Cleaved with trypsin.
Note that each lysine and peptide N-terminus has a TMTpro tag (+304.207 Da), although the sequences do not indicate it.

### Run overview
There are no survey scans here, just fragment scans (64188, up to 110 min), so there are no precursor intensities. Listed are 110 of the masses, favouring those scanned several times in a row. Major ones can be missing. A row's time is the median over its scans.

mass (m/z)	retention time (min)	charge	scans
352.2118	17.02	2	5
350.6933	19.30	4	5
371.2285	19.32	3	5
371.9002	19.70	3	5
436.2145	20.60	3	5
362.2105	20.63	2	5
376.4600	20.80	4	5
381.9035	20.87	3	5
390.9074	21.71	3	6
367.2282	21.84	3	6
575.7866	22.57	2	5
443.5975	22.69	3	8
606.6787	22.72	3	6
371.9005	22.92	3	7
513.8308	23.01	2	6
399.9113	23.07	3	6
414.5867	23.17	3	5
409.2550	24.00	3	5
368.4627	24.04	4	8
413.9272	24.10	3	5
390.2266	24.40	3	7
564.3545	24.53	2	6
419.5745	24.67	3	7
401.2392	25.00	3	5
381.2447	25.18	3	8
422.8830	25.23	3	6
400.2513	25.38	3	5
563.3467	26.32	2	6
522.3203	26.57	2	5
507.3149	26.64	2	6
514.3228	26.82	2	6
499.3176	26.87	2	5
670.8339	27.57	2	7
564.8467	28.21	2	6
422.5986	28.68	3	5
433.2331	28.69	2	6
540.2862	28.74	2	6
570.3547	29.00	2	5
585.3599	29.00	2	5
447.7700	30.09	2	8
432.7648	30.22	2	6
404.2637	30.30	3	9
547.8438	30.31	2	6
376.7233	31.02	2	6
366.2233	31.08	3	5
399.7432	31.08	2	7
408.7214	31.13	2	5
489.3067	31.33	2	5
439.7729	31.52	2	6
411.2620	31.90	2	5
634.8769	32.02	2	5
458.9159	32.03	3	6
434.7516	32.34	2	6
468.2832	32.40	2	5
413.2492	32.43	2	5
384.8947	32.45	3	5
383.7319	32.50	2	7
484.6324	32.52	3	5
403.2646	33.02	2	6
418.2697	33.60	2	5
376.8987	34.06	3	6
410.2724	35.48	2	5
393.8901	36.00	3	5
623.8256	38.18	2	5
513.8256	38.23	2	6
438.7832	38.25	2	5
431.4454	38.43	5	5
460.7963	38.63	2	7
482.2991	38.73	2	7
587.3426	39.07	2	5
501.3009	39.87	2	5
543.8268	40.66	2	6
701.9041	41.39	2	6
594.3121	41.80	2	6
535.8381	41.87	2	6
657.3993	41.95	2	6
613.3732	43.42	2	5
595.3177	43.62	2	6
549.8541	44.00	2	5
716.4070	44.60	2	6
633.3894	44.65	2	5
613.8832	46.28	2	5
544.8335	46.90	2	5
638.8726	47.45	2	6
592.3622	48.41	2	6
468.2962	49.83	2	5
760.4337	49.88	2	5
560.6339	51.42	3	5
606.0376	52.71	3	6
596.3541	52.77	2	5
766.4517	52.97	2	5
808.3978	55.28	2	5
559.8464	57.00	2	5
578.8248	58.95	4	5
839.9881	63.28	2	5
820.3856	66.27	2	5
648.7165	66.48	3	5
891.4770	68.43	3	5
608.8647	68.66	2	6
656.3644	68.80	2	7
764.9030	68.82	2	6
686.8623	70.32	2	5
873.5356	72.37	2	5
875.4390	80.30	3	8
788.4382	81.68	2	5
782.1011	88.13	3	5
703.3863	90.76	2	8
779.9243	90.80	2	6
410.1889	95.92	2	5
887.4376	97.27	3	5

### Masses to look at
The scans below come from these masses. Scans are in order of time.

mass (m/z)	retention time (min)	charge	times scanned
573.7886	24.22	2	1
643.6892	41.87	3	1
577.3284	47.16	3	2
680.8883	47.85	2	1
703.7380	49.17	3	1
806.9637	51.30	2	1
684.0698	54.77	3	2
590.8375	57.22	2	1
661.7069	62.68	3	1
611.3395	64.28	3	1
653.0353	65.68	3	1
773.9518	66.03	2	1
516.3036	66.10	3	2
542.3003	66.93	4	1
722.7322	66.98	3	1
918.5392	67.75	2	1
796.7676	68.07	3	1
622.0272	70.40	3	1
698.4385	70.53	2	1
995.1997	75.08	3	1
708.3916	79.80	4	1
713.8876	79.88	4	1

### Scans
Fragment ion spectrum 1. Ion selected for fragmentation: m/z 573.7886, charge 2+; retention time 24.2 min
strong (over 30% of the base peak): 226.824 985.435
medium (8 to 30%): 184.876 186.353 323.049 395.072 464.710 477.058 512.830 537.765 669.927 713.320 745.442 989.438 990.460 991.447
Ions assigned: no assignments
Peptide call: not identified

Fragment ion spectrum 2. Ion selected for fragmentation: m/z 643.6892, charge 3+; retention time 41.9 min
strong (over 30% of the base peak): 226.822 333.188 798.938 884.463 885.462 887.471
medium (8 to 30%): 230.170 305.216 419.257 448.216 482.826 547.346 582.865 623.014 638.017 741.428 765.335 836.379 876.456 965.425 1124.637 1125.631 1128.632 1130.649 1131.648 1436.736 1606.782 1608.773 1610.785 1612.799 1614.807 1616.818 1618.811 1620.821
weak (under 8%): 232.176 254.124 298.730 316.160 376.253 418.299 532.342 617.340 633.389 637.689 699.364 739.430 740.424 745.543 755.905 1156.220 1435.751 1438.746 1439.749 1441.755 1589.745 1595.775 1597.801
Ions assigned:
- 333.188: y_3
- 448.216: y_4
- 765.335: y_7
- 836.379: y_8
- 965.425: y_9
- 699.364: y_10^2
- 755.905: y_11^2
- 419.257: b_1
- 532.342: b_2
- 482.826: b_3^2
- 547.346: b_4^2
- 582.865: b_5^2
- 633.389: b_6^2
- 741.428: b_8^2
- 798.938: b_9^2
- 316.160: y_3-NH3
- 637.689: precursor-H2O^3
- 638.017: precursor-NH3^3
- 305.216: intact tag
Peptide call: NLKEATSEDGTR
Estimated confidence: firm

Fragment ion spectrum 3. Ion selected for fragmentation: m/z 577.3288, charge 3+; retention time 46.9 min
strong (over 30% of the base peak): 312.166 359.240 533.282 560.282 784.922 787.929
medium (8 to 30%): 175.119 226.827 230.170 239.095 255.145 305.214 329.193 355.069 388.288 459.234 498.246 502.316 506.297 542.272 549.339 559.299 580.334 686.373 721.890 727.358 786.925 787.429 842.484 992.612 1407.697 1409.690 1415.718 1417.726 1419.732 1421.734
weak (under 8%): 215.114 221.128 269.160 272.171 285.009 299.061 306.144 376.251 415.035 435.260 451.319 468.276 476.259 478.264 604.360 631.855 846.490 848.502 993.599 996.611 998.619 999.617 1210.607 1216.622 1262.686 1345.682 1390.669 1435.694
Ions assigned:
- 175.119: y_1
- 359.240: y_3
- 502.316: y_6^2
- 631.855: y_9^2
- 468.276: b_1
- 727.358: b_4
- 580.334: b_5^2
- 686.373: b_7^2
- 721.890: b_8^2
- 305.214: intact tag
Peptide call: YGSDKPDALR
Estimated confidence: firm

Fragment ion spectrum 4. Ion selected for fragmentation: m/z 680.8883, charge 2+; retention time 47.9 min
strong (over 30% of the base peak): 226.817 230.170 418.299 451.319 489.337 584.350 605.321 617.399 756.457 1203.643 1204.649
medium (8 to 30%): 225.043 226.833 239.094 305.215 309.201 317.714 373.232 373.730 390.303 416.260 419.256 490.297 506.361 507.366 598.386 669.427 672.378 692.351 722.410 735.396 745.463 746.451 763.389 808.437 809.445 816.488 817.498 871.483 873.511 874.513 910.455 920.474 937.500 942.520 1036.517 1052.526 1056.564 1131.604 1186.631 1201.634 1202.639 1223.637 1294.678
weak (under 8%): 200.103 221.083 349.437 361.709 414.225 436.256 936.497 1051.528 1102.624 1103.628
Ions assigned:
- 451.319: y_1
- 598.386: y_2
- 669.427: y_3
- 756.457: y_4
- 871.483: y_5
- 942.520: y_6
- 419.256: b_1
- 490.297: b_2
- 605.321: b_3
- 692.351: b_4
- 763.389: b_5
- 910.455: b_6
- 735.396: a_5
- 672.378: precursor-NH3^2
- 305.215: intact tag
Peptide call: NADSAFK
Estimated confidence: firm
Likely also present: LAQQAGIDQSHPALQR (3+), giving y_3 416.260, b_2 489.337, y_5 584.350, y_7 808.437, b_5 816.488, b_6 873.511, y_8 936.497, y_9 1051.528

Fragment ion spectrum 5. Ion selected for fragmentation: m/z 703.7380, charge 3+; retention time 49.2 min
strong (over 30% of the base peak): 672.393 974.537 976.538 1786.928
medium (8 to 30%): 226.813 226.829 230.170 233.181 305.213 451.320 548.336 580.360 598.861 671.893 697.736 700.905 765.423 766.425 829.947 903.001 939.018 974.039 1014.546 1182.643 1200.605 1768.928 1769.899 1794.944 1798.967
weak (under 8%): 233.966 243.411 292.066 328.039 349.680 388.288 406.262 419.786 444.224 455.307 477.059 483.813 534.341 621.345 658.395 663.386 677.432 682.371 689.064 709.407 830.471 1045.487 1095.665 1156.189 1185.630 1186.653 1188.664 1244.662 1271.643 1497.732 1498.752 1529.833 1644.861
Ions assigned:
- 451.320: y_1
- 580.360: y_2
- 709.407: y_3
- 766.425: y_4
- 1014.546: y_6
- 1200.605: y_8
- 1271.643: y_9
- 406.262: b_1
- 419.786: b_2^2
- 455.307: b_3^2
- 483.813: b_4^2
- 1095.665: b_5
- 548.336: b_5^2
- 598.861: b_6^2
- 672.393: b_7^2
- 700.905: b_8^2
- 1529.833: b_9
- 765.423: b_9^2
- 829.947: b_10^2
- 663.386: b_7-H2O^2
- 697.736: precursor-H2O^3
- 305.213: intact tag
Peptide call: TKAGETFGEEK
Estimated confidence: firm

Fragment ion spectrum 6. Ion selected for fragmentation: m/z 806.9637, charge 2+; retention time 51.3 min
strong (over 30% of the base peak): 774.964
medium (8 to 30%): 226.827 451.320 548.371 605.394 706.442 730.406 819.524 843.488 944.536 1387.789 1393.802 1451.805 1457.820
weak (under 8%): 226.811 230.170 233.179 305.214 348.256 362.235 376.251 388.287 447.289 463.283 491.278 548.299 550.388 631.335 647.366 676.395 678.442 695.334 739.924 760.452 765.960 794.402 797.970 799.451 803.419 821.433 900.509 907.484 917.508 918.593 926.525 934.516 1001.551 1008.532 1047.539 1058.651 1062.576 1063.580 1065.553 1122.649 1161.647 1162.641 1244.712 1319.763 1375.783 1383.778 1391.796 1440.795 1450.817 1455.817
Ions assigned:
- 451.320: y_1
- 548.371: y_2
- 605.394: y_3
- 706.442: y_4
- 819.524: y_5
- 918.593: y_6
- 1122.649: y_8
- 362.235: b_1
- 491.278: b_2
- 548.299: b_3
- 695.334: b_4
- 794.402: b_5
- 907.484: b_6
- 1008.532: b_7
- 1065.553: b_8
- 1058.651: y_8-CH4SO
- 631.335: b_4-CH4SO
- 730.406: b_5-CH4SO
- 843.488: b_6-CH4SO
- 944.536: b_7-CH4SO
- 1001.551: b_8-CH4SO
- 1047.539: b_8-H2O
- 463.283: a_2
- 774.964: precursor-CH4SO^2
- 305.214: intact tag
Peptide call: GEGM(ox)VLTGPK
Estimated confidence: firm

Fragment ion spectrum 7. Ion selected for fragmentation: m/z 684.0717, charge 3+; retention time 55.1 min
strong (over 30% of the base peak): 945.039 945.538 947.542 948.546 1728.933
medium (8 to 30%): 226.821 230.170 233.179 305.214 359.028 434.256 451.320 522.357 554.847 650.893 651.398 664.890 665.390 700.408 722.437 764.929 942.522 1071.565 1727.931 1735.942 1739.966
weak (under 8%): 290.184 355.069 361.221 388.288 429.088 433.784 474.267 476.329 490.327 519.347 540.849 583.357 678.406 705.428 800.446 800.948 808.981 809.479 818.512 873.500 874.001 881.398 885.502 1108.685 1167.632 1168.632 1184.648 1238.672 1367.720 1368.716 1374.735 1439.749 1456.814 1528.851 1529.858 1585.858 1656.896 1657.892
Ions assigned:
- 451.320: y_1
- 522.357: y_2
- 651.398: y_3
- 722.437: y_4
- 885.502: y_5
- 942.522: y_6
- 1071.565: y_7
- 1184.648: y_8
- 808.981: y_9^2
- 434.256: b_1
- 433.784: b_2^2
- 490.327: b_3^2
- 1108.685: b_4
- 554.847: b_4^2
- 583.357: b_5^2
- 664.890: b_6^2
- 700.408: b_7^2
- 1528.851: b_8
- 764.929: b_8^2
- 800.446: b_9^2
- 1167.632: y_8-NH3
- 305.214: intact tag
- 665.390: b_6^2 isotope
- 800.948: b_9^2 isotope
- 809.479: y_9^2 isotope
- 1168.632: y_8-NH3 isotope
- 1529.858: b_8 isotope
Peptide call: EKLEGYAEAK
Estimated confidence: firm

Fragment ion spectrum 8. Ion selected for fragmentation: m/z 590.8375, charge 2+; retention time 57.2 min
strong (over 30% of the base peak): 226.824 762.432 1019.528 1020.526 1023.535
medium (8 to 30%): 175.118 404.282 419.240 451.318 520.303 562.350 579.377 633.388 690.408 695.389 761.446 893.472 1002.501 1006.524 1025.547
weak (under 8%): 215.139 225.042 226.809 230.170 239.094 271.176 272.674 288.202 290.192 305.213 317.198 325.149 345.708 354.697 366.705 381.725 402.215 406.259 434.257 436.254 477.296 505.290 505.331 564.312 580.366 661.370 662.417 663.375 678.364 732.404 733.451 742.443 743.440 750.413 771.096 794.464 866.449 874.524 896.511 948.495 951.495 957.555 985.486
Ions assigned:
- 175.118: y_1
- 288.202: y_2
- 419.240: y_3
- 661.370: y_5
- 520.303: b_2
- 633.388: b_3
- 762.432: b_4
- 893.472: b_5
- 271.176: y_2-NH3
- 402.215: y_3-NH3
- 305.213: intact tag
Peptide call: NTLEMIR
Estimated confidence: tentative

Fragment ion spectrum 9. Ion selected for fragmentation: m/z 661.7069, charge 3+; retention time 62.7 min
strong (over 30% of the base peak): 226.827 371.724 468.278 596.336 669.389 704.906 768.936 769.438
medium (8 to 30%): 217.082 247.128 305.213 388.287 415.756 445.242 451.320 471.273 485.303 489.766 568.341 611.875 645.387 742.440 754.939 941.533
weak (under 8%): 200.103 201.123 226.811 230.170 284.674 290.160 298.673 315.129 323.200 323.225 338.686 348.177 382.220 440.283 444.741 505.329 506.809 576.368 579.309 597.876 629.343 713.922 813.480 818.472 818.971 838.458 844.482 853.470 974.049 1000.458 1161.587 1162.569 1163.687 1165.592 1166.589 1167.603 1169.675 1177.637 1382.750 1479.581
Ions assigned:
- 247.128: y_2
- 348.177: y_3
- 468.278: b_1
- 596.336: b_2
- 611.875: b_5^2
- 669.389: b_6^2
- 704.906: b_7^2
- 768.936: b_8^2
- 818.472: b_9^2
- 579.309: b_2-NH3
- 440.283: a_1
- 568.341: a_2
- 200.103: int AQ
- 201.123: int VT
- 217.082: int TD
- 315.129: int DAQ
- 645.387: int PKD
- 742.440: int PPKD
- 813.480: int PPKDA
- 844.482: int PKDAQ
- 941.533: int PPKDAQ
- 305.213: intact tag
- 769.438: b_8^2 isotope
- 818.971: b_9^2 isotope
Peptide call: YQPPKDAQVTDL
Estimated confidence: firm

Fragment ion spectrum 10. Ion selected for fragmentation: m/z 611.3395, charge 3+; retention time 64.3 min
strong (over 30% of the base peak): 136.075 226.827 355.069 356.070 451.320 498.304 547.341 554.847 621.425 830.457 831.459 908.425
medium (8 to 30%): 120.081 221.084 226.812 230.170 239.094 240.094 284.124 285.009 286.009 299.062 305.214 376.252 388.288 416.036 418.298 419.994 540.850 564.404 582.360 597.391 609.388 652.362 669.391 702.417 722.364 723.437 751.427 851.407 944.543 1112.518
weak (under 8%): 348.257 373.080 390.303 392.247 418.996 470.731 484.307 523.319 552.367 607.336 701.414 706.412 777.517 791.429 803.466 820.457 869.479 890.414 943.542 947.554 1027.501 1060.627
Ions assigned:
- 451.320: y_1
- 564.404: y_2
- 621.425: y_3
- 777.517: y_5
- 392.247: b_1
- 607.336: b_3
- 722.364: b_4
- 851.407: b_5
- 908.425: b_6
- 1112.518: b_8
- 890.414: b_6-H2O
- 120.081: immonium F
- 305.214: intact tag
Peptide call: SSQDEGFGVGLK
Estimated confidence: firm

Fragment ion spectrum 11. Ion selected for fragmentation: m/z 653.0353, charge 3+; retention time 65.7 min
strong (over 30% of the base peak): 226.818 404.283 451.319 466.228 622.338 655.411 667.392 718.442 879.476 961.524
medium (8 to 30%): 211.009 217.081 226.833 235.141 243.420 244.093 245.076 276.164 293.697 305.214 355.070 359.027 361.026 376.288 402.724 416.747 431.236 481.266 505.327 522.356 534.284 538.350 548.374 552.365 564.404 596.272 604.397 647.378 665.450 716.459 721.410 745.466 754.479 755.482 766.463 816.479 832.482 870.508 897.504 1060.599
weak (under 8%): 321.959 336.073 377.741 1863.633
Ions assigned:
- 451.319: y_1
- 552.365: y_2
- 667.392: y_3
- 766.463: y_4
- 897.504: y_5
- 505.327: b_2
- 604.397: b_3
- 718.442: b_4
- 832.482: b_5
- 961.524: b_6
- 1060.599: b_7
- 305.214: intact tag
Peptide call: ISVNNEVMVDTK
Estimated confidence: firm

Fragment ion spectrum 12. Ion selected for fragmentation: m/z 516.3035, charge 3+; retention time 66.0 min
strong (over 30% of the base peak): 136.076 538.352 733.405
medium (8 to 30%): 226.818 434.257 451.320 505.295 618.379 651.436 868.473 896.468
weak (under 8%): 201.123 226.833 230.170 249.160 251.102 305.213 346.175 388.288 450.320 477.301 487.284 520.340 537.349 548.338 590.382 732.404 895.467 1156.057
Ions assigned:
- 451.320: y_1
- 538.352: y_2
- 651.436: y_3
- 434.257: b_1
- 505.295: b_2
- 618.379: b_3
- 733.405: b_4
- 896.468: b_5
- 520.340: y_2-H2O
- 487.284: b_2-H2O
- 477.301: a_2
- 590.382: a_3
- 868.473: a_5
- 201.123: int IS
- 136.076: immonium Y
- 305.213: intact tag
Peptide call: EALDYISK
Estimated confidence: firm

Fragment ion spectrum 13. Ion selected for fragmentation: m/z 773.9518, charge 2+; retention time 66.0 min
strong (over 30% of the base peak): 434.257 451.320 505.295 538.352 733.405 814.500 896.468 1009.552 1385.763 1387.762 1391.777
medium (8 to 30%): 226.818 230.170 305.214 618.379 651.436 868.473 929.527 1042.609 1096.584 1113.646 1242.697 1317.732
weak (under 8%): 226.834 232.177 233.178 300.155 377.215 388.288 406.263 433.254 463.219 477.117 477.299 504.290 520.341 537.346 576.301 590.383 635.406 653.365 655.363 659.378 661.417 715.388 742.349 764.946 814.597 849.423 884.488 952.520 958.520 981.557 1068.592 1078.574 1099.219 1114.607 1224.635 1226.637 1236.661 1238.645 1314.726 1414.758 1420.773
Same neutral mass as scan 12, in a different charge state and at about the same time. Recurring here: that scan's b_1, b_2, b_3, b_4, b_5, y_1, y_2 and y_3.
Ions assigned:
- 451.320: y_1
- 538.352: y_2
- 651.436: y_3
- 814.500: y_4
- 929.527: y_5
- 1042.609: y_6
- 1113.646: y_7
- 434.257: b_1
- 505.295: b_2
- 618.379: b_3
- 733.405: b_4
- 896.468: b_5
- 1009.552: b_6
- 1096.584: b_7
- 520.341: y_2-H2O
- 715.388: b_4-H2O
- 1078.574: b_7-H2O
- 406.263: a_1
- 477.299: a_2
- 590.383: a_3
- 868.473: a_5
- 981.557: a_6
- 1068.592: a_7
- 764.946: precursor-H2O^2
- 300.155: int ALD
- 463.219: int ALDY
- 305.214: intact tag
Peptide call: EALDYISK
Estimated confidence: firm

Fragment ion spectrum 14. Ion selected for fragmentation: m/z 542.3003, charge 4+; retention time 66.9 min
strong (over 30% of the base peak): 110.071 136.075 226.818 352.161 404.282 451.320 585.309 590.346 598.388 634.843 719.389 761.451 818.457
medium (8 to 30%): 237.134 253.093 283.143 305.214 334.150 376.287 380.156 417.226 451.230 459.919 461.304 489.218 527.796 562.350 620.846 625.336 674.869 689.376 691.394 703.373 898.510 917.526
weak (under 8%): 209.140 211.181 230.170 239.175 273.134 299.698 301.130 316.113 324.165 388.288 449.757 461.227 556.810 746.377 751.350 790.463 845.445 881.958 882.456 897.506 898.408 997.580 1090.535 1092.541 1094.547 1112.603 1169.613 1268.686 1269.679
Ions assigned:
- 451.320: y_1
- 598.388: y_2
- 299.698: y_2^2
- 761.451: y_3
- 898.510: y_4
- 449.757: y_4^2
- 997.580: y_5
- 1112.603: y_6
- 556.810: y_6^2
- 625.336: y_7^2
- 417.226: y_7^3
- 674.869: y_8^2
- 881.958: y_12^2
- 404.282: b_1
- 461.304: b_2
- 590.346: b_3
- 719.389: b_4
- 818.457: b_5
- 917.526: b_6
- 527.796: b_7^2
- 1169.613: b_8
- 585.309: b_8^2
- 1268.686: b_9
- 634.843: b_9^2
- 703.373: b_10^2
- 376.287: a_1
- 562.350: a_3
- 691.394: a_4
- 790.463: a_5
- 209.140: int VH-CO
- 237.134: int VH
- 253.093: int HD
- 273.134: int HY-CO
- 301.130: int HY
- 316.113: int GEE
- 352.161: int VHD
- 451.230: int VVHD
- 489.218: int HDVH
- 110.071: immonium H
- 136.075: immonium Y
- 305.214: intact tag
- 882.456: y_12^2 isotope
- 1269.679: b_9 isotope
Peptide call: VGEEVVHDVHYFK
Estimated confidence: firm

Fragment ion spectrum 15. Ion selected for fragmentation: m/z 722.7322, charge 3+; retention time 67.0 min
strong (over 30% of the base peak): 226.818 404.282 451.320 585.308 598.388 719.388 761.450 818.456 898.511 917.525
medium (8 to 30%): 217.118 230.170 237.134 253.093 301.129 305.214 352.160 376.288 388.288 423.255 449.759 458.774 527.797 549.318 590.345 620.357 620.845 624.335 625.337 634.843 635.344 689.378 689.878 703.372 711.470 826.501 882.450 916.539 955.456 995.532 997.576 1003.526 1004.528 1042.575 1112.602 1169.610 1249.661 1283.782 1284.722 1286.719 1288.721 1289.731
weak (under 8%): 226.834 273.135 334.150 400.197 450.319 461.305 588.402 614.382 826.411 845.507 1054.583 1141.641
The same neutral mass as scan 14, in a different charge state and at about the same time. Shared peaks include that scan's y_1, y_2, y_3, y_4, y_4^2, y_5, y_6 and y_7^2.
Ions assigned:
- 451.320: y_1
- 598.388: y_2
- 761.450: y_3
- 898.511: y_4
- 449.759: y_4^2
- 997.576: y_5
- 1112.602: y_6
- 1249.661: y_7
- 625.337: y_7^2
- 404.282: b_1
- 461.305: b_2
- 590.345: b_3
- 719.388: b_4
- 818.456: b_5
- 917.525: b_6
- 1054.583: b_7
- 527.797: b_7^2
- 1169.610: b_8
- 585.308: b_8^2
- 634.843: b_9^2
- 703.372: b_10^2
- 376.288: a_1
- 237.134: int VH
- 253.093: int HD
- 273.135: int HY-CO
- 301.129: int HY
- 352.160: int VHD
- 400.197: int VHY
- 305.214: intact tag
- 635.344: b_9^2 isotope
Peptide call: VGEEVVHDVHYFK
Estimated confidence: firm
Likely also present: VTDDFIK (2+), giving b_3 620.357, y_3 711.470, y_4 826.501, b_5 882.450, b_6 995.532, y_6 1042.575

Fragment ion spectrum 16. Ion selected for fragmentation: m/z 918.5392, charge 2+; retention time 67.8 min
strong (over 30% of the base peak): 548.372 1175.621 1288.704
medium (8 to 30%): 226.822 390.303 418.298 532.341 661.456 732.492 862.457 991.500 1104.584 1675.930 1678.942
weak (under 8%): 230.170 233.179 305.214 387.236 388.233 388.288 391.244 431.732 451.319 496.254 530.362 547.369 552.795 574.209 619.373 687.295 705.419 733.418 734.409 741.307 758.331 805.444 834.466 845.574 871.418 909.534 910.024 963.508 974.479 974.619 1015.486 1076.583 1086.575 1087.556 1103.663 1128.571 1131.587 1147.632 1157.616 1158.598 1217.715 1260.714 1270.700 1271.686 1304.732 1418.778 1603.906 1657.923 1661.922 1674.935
Ions assigned:
- 451.319: y_1
- 548.372: y_2
- 661.456: y_3
- 732.492: y_4
- 845.574: y_5
- 974.619: y_6
- 1103.663: y_7
- 1217.715: y_8
- 1304.732: y_9
- 1418.778: y_10
- 418.298: b_1
- 532.341: b_2
- 619.373: b_3
- 733.418: b_4
- 862.457: b_5
- 991.500: b_6
- 1104.584: b_7
- 1175.621: b_8
- 1288.704: b_9
- 530.362: y_2-H2O
- 974.479: b_6-NH3
- 1086.575: b_7-H2O
- 1087.556: b_7-NH3
- 1157.616: b_8-H2O
- 1158.598: b_8-NH3
- 1270.700: b_9-H2O
- 1271.686: b_9-NH3
- 390.303: a_1
- 705.419: a_4
- 834.466: a_5
- 963.508: a_6
- 1076.583: a_7
- 1147.632: a_8
- 1260.714: a_9
- 909.534: precursor-H2O^2
- 910.024: precursor-NH3^2
- 305.214: intact tag
Peptide call: INSNEELALPK
Estimated confidence: firm

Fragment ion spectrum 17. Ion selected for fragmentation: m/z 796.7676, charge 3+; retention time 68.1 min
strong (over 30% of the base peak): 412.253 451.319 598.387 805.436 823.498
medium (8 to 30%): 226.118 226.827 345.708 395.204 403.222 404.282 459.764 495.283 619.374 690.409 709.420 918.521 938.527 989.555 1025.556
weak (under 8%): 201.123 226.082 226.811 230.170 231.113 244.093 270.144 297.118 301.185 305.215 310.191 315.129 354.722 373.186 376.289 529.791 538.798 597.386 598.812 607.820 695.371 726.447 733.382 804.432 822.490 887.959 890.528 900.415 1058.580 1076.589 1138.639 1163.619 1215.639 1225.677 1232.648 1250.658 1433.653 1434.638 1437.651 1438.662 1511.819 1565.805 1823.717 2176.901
Ions assigned:
- 451.319: y_1
- 598.387: y_2
- 726.447: y_3
- 823.498: y_4
- 412.253: y_4^2
- 938.527: y_5
- 1025.556: y_6
- 1138.639: y_7
- 1225.677: y_8
- 404.282: b_1
- 619.374: b_3
- 690.409: b_4
- 805.436: b_5
- 918.521: b_6
- 989.555: b_7
- 1076.589: b_8
- 1163.619: b_9
- 1250.658: b_10
- 1565.805: b_13
- 709.420: y_3-NH3
- 1058.580: b_8-H2O
- 1232.648: b_10-H2O
- 376.289: a_1
- 890.528: a_6
- 201.123: int SL
- 226.118: int PQ
- 315.129: int QAD
- 373.186: int PQF
- 305.215: intact tag
Peptide call: VSQADIASSSLSDPQFK
Estimated confidence: firm

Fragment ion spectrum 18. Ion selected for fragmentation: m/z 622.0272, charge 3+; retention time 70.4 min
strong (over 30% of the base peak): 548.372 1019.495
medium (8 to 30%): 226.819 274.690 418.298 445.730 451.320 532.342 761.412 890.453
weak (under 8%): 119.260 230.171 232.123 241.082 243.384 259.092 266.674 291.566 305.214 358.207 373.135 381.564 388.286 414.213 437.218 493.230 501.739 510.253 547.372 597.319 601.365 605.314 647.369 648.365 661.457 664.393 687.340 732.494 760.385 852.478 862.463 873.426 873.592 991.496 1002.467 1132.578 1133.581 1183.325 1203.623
Against scan 16, the neutral mass is about 28.00 Da heavier. Recurring here: scan 16's b_1, b_2, y_1, y_2, y_3 and y_4. Moved by the same mass: scan 16's b_3 to 647.369, b_4 to 761.412, b_5 to 890.453, b_6 to 1019.495, b_7 to 1132.578.
Ions assigned:
- 451.320: y_1
- 548.372: y_2
- 274.690: y_2^2
- 661.457: y_3
- 732.494: y_4
- 418.298: b_1
- 532.342: b_2
- 647.369: b_3
- 761.412: b_4
- 890.453: b_5
- 1019.495: b_6
- 1132.578: b_7
- 1203.623: b_8
- 873.426: b_5-NH3
- 1002.467: b_6-NH3
- 862.463: a_5
- 991.496: a_6
- 241.082: int EE-H2O
- 259.092: int EE
- 373.135: int NEE
- 305.214: intact tag
- 1133.581: b_7 isotope
Peptide call: INS(fo)NEELALPK
Estimated confidence: good

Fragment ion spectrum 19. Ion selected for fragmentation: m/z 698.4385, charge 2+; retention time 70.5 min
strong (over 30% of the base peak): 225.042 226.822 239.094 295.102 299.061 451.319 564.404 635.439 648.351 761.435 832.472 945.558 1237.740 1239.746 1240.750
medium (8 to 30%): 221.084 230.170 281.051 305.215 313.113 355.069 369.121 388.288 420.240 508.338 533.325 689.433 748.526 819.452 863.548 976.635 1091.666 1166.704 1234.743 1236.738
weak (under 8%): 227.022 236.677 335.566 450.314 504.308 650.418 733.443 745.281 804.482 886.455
Ions assigned:
- 451.319: y_1
- 564.404: y_2
- 635.439: y_3
- 748.526: y_4
- 863.548: y_5
- 976.635: y_6
- 420.240: b_1
- 533.325: b_2
- 648.351: b_3
- 761.435: b_4
- 832.472: b_5
- 945.558: b_6
- 733.443: a_4
- 804.482: a_5
- 689.433: precursor-H2O^2
- 305.215: intact tag
Peptide call: DIDLAIK
Estimated confidence: tentative
Also possible: DIDIALK - tentative

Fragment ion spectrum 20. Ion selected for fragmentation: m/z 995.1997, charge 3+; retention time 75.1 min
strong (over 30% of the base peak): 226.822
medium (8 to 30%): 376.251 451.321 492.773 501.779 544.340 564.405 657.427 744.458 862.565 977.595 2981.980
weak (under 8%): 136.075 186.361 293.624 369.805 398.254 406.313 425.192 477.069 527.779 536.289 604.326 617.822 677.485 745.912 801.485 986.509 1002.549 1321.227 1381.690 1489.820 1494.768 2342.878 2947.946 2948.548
Ions assigned:
- 451.321: y_1
- 564.405: y_2
- 677.485: y_3
- 862.565: y_5
- 977.595: y_6
- 1489.820: y_12
- 376.251: b_1
- 544.340: b_3
- 657.427: b_4
- 744.458: b_5
- 801.485: b_6
- 1002.549: b_8
- 1381.690: b_11
- 1494.768: b_12
- 136.075: immonium Y
Peptide call: APALSGNSSYELPAADGTN(deam)GQLLK
Estimated confidence: good

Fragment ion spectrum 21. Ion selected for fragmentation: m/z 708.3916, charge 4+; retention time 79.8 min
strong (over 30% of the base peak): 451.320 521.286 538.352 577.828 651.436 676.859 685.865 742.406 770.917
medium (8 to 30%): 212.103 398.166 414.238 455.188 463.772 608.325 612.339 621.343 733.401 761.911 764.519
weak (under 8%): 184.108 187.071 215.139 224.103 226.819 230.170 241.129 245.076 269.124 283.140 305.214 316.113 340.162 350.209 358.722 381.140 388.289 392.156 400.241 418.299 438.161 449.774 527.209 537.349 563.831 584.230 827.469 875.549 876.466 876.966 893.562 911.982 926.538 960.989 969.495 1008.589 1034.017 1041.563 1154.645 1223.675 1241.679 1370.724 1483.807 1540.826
Ions assigned:
- 451.320: y_1
- 538.352: y_2
- 651.436: y_3
- 764.519: y_4
- 893.562: y_5
- 1008.589: y_6
- 418.299: b_1
- 350.209: b_4^2
- 827.469: b_5
- 414.238: b_5^2
- 926.538: b_6
- 463.772: b_6^2
- 1041.563: b_7
- 521.286: b_7^2
- 1154.645: b_8
- 577.828: b_8^2
- 1241.679: b_9
- 621.343: b_9^2
- 1370.724: b_10
- 685.865: b_10^2
- 1483.807: b_11
- 742.406: b_11^2
- 1540.826: b_12
- 770.917: b_12^2
- 876.466: b_14^2
- 911.982: b_15^2
- 969.495: b_16^2
- 1034.017: b_17^2
- 875.549: y_5-H2O
- 1223.675: b_9-H2O
- 612.339: b_9-H2O^2
- 676.859: b_10-H2O^2
- 733.401: b_11-H2O^2
- 761.911: b_12-H2O^2
- 960.989: b_16-NH3^2
- 184.108: int PN-CO
- 187.071: int AD
- 212.103: int PN
- 245.076: int DE
- 269.124: int GPN
- 283.140: int PNA
- 316.113: int ADE
- 340.162: int GPNA
- 398.166: int PNAD
- 527.209: int PNADE
- 305.214: intact tag
- 876.966: b_14^2 isotope
Peptide call: ISHGQVDLSELGPNADELLSK
Estimated confidence: firm

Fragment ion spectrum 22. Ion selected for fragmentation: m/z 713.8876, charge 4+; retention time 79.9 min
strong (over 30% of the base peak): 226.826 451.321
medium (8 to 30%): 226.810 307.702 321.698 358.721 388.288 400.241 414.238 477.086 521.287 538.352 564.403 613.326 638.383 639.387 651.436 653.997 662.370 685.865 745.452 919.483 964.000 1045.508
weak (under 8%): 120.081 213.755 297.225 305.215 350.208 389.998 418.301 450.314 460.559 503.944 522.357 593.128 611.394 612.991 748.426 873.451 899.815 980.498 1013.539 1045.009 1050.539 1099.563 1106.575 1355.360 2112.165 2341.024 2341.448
Against scan 21, this peptide measures about 21.98 Da heavier. Recurring here: scan 21's b_1, b_4^2, b_5^2, b_7^2, b_10^2, y_1, y_2 and y_3. Moved by the same mass, divided by the ion's charge: that scan's b_16^2 to 980.498, b_17^2 to 1045.009.
Ions assigned:
- 451.321: y_1
- 538.352: y_2
- 651.436: y_3
- 964.000: y_15^2
- 1013.539: y_16^2
- 418.301: b_1
- 321.698: b_3^2
- 350.208: b_4^2
- 414.238: b_5^2
- 521.287: b_7^2
- 685.865: b_10^2
- 980.498: b_16^2
- 1045.009: b_17^2
- 305.215: intact tag
- 1045.508: b_17^2 isotope
Peptide call: ISHGQVDLSELGPNADELLSK, carrying a sodium ion in place of a proton (+21.982 Da) at an undetermined site
Estimated confidence: good

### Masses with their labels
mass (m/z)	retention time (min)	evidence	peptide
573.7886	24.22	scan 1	unknown
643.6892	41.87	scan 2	NLKEATSEDGTR
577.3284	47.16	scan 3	YGSDKPDALR
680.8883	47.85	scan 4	NADSAFK
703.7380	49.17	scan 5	TKAGETFGEEK
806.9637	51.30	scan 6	GEGM(ox)VLTGPK
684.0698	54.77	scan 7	EKLEGYAEAK
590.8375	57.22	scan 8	NTLEMIR (only a guess)
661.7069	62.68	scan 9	YQPPKDAQVTDL
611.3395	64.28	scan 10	SSQDEGFGVGLK
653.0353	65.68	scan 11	ISVNNEVMVDTK
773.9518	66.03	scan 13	EALDYISK
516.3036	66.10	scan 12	EALDYISK
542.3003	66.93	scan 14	VGEEVVHDVHYFK
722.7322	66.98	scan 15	VGEEVVHDVHYFK
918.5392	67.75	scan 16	INSNEELALPK
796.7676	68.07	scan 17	VSQADIASSSLSDPQFK
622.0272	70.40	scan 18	INS(fo)NEELALPK
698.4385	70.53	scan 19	DIDLAIK (I or L uncertain)
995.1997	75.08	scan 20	APALSGNSSYELPAADGTN(deam)GQLLK
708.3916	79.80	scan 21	ISHGQVDLSELGPNADELLSK
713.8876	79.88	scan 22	ISHGQVDLSELGPNADELLSK, carrying a sodium ion in place of a proton (+21.982 Da) at an undetermined site